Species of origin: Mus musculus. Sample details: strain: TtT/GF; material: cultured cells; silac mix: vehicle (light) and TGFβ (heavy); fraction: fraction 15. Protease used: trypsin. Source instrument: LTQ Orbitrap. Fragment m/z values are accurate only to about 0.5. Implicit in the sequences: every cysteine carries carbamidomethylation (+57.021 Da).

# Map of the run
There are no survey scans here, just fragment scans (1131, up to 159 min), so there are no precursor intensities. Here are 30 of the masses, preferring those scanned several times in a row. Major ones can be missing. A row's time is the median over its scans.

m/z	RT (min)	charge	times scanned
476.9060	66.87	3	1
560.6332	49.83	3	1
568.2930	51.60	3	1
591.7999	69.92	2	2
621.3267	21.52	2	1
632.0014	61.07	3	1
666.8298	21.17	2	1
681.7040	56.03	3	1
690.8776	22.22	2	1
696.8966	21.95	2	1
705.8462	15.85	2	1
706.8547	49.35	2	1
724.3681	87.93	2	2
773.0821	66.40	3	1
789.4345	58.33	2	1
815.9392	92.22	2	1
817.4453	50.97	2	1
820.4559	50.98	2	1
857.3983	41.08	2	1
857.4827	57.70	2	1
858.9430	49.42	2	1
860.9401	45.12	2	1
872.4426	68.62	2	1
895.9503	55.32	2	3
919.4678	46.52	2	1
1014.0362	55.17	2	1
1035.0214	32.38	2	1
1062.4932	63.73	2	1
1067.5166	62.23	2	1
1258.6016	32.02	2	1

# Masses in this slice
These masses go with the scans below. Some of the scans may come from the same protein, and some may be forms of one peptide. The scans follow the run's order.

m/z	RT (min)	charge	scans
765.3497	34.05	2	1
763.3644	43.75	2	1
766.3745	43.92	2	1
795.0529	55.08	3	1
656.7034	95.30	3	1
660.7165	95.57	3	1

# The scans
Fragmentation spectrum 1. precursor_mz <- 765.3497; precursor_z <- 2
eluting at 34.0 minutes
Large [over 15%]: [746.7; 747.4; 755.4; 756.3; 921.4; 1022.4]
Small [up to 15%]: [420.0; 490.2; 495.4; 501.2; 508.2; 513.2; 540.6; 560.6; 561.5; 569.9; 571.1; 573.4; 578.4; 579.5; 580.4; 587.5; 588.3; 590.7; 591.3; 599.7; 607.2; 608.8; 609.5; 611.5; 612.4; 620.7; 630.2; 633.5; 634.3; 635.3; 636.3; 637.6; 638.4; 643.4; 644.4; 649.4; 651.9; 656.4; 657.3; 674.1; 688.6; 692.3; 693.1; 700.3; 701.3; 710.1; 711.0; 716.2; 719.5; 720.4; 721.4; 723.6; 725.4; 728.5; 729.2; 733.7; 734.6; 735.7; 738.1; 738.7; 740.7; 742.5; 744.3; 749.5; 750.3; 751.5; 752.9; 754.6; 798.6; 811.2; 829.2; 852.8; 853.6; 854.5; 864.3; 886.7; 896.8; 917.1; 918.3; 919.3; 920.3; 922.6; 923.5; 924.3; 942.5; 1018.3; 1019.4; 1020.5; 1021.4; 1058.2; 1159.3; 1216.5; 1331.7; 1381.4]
Peak annotations: 490.2 (b5-H2O), 508.2 (b5), 588.3 (y4), 591.3 (b6-H2O), 638.4 (a7), 644.4 (y11 2+), 692.3 (y12-H2O 2+ or y12-NH3 2+), 701.3 (y5), 756.3 (parent-H2O 2+), 829.2 (b8), 864.3 (y6), 921.4 (y7), 922.6 (y7 iso1), 942.5 (b9), 1022.4 (y8), 1216.5 (y10)
Peptide: ELAGHTGYLSCCR(+6.02) (99%)
Protein: Guanine nucleotide-binding protein G(I)/G(S)/G(T) subunit beta-1 (Gnb1, P62874)

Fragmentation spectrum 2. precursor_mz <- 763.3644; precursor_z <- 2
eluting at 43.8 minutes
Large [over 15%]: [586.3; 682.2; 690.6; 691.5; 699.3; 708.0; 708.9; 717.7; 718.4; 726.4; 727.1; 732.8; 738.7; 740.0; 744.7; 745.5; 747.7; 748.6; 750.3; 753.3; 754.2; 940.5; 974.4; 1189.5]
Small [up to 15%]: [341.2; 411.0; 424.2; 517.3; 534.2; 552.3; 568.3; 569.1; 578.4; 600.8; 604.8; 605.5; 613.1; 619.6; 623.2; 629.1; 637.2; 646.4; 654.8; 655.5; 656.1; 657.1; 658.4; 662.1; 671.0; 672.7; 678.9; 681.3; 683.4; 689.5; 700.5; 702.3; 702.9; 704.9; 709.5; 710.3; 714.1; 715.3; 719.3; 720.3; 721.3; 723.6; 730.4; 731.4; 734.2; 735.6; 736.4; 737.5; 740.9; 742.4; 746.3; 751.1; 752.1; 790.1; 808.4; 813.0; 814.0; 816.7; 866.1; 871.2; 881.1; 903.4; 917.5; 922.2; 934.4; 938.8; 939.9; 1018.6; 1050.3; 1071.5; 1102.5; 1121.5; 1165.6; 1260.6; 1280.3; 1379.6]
Peak annotations: 424.2 (b5), 534.2 (b7-H2O), 569.1 (y6-NH3), 586.3 (y6), 623.2 (b8), 699.3 (y14 2+), 903.4 (y8), 974.4 (y9), 1102.5 (y11), 1165.6 (b13), 1189.5 (y12), 1260.6 (y13), 1280.3 (b14)
Peptide: AGHASGAAMWPGADVK (99%)
Protein: Ectonucleotide pyrophosphatase/phosphodiesterase family member 5 (Enpp5, Q9EQG7)

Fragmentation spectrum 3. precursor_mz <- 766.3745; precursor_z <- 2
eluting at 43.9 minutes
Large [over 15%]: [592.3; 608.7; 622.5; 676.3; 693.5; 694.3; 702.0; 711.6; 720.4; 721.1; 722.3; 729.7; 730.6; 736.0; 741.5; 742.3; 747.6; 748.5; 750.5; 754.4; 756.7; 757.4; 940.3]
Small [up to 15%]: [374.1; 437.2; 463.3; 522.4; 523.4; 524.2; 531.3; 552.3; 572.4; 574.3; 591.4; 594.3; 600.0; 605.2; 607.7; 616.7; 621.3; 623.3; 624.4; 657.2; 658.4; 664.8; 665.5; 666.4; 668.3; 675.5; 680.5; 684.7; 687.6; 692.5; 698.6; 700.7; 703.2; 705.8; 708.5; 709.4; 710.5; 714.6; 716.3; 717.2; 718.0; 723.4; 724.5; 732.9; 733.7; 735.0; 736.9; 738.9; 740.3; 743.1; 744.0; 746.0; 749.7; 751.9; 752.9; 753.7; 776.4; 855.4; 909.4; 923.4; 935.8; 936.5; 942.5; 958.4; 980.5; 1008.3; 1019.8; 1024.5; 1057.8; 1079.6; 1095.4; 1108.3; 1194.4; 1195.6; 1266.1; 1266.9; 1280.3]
Against scan 2, the neutral mass is about 6.02 Da heavier. The peaks in common include scan 2's b14. Shifted by that mass: that scan's y6 to 592.3, y8 to 909.4, y9 to 980.5, y12 to 1195.6.
Peak annotations: 524.2 (a7), 552.3 (b7), 592.3 (y6), 605.2 (b8-H2O), 693.5 (y14-H2O 2+), 754.4 (b9), 757.4 (parent-H2O 2+), 909.4 (y8), 940.3 (b10), 980.5 (y9), 1195.6 (y12), 1280.3 (b14)
Peptide: AGHASGAAMWPGADVK(+6.02) (99%)
Protein: Ectonucleotide pyrophosphatase/phosphodiesterase family member 5 (Enpp5, Q9EQG7)

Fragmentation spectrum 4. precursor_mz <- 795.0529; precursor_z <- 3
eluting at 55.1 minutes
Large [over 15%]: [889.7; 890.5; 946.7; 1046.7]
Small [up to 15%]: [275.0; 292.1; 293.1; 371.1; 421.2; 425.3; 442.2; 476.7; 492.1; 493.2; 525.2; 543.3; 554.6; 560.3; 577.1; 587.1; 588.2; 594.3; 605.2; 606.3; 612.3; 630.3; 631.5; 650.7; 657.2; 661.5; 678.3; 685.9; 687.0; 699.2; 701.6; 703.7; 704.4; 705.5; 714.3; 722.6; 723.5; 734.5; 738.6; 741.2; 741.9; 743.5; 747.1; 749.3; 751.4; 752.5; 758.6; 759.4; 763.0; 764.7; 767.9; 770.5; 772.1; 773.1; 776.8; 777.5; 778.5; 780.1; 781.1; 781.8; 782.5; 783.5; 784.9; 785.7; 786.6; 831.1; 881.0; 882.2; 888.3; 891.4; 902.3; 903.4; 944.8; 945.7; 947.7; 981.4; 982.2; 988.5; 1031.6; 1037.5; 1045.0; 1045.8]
Peak annotations: 292.1 (b2), 605.2 (b5 or y12 2+), 889.7 (y18 2+ or b18-H2O 2+), 946.7 (y19 2+), 982.2 (y20 2+), 1046.7 (y21 2+)
Peptide: YQEALPTVANSTGPHAASCFGAK(+6.02) (90%)
Protein: Catenin delta-1 (Ctnnd1, P30999)

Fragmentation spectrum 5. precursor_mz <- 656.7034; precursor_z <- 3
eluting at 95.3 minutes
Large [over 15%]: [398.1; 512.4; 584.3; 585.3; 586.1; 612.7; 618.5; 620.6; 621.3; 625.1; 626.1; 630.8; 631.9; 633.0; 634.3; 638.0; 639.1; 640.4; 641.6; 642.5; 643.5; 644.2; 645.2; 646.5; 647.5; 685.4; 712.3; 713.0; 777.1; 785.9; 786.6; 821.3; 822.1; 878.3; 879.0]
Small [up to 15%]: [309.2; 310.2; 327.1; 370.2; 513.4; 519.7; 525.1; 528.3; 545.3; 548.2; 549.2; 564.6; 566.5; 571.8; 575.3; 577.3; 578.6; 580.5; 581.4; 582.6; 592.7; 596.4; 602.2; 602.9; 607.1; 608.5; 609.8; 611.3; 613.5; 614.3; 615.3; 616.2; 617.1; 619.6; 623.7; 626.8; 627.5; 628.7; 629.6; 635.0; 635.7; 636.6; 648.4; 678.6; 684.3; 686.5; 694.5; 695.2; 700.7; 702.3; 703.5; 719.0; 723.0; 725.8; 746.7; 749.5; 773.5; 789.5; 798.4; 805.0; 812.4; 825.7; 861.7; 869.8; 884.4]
Peak annotations: 327.1 (b3), 398.1 (b4), 525.1 (y9 2+), 545.3 (b5), 582.6 (y10 2+), 584.3 (y5), 618.5 (y16 3+), 640.4 (b6-H2O), 685.4 (y6), 686.5 (y6 iso1), 712.3 (y12 2+), 785.9 (y13 2+), 798.4 (y7), 821.3 (y14 2+)
Peptide: DPNAFLFDHLLTLKPVK (99%)
Protein: Eukaryotic translation initiation factor 3 subunit M (Eif3m, Q99JX4)

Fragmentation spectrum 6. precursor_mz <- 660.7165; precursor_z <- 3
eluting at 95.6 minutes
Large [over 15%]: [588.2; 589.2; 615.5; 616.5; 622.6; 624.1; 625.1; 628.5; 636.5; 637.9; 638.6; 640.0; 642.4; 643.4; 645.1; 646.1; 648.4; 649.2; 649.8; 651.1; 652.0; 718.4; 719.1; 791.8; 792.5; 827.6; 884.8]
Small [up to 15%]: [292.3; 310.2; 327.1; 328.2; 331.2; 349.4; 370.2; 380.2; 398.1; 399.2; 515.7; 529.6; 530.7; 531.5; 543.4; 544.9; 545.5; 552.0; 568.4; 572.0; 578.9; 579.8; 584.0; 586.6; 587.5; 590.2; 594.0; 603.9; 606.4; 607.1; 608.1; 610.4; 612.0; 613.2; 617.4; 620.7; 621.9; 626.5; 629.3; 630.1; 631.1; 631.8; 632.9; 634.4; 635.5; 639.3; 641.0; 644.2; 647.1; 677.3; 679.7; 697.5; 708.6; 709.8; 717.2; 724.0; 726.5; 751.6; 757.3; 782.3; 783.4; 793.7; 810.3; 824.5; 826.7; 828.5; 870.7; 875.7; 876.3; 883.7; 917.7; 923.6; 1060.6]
Against scan 5, this peptide measures about 12.04 Da heavier. The peaks in common include that scan's b3 and b4. Moved by the same mass, divided by the ion's charge: scan 5's y6 to 697.5, y9 2+ to 530.7, y12 2+ to 718.4, y13 2+ to 791.8, y14 2+ to 827.6.
Peak annotations: 327.1 (b3), 380.2 (b4-H2O), 398.1 (b4), 530.7 (y9 2+), 622.6 (y16 3+), 642.4 (b11 2+), 697.5 (y6), 718.4 (y12 2+), 791.8 (y13 2+), 827.6 (y14 2+), 884.8 (y15 2+), 923.6 (y8), 1060.6 (y9)
Peptide: DPNAFLFDHLLTLK(+6.02)PVK(+6.02) (99%)
Protein: Eukaryotic translation initiation factor 3 subunit M (Eif3m, Q99JX4)

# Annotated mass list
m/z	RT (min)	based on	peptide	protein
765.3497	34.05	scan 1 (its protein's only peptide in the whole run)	ELAGHTGYLSCCR(+6.02)	Gnb1 (rests on one peptide)
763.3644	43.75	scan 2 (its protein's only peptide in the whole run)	AGHASGAAMWPGADVK	Enpp5 (rests on one peptide)
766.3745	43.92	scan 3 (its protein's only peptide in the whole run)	AGHASGAAMWPGADVK(+6.02)	Enpp5 (rests on one peptide)
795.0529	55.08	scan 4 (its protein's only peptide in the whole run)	YQEALPTVANSTGPHAASCFGAK(+6.02)	Ctnnd1 (rests on one peptide)
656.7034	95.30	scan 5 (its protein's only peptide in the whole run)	DPNAFLFDHLLTLKPVK	Eif3m (rests on one peptide)
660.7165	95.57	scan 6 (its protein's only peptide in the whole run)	DPNAFLFDHLLTLK(+6.02)PVK(+6.02)	Eif3m (rests on one peptide)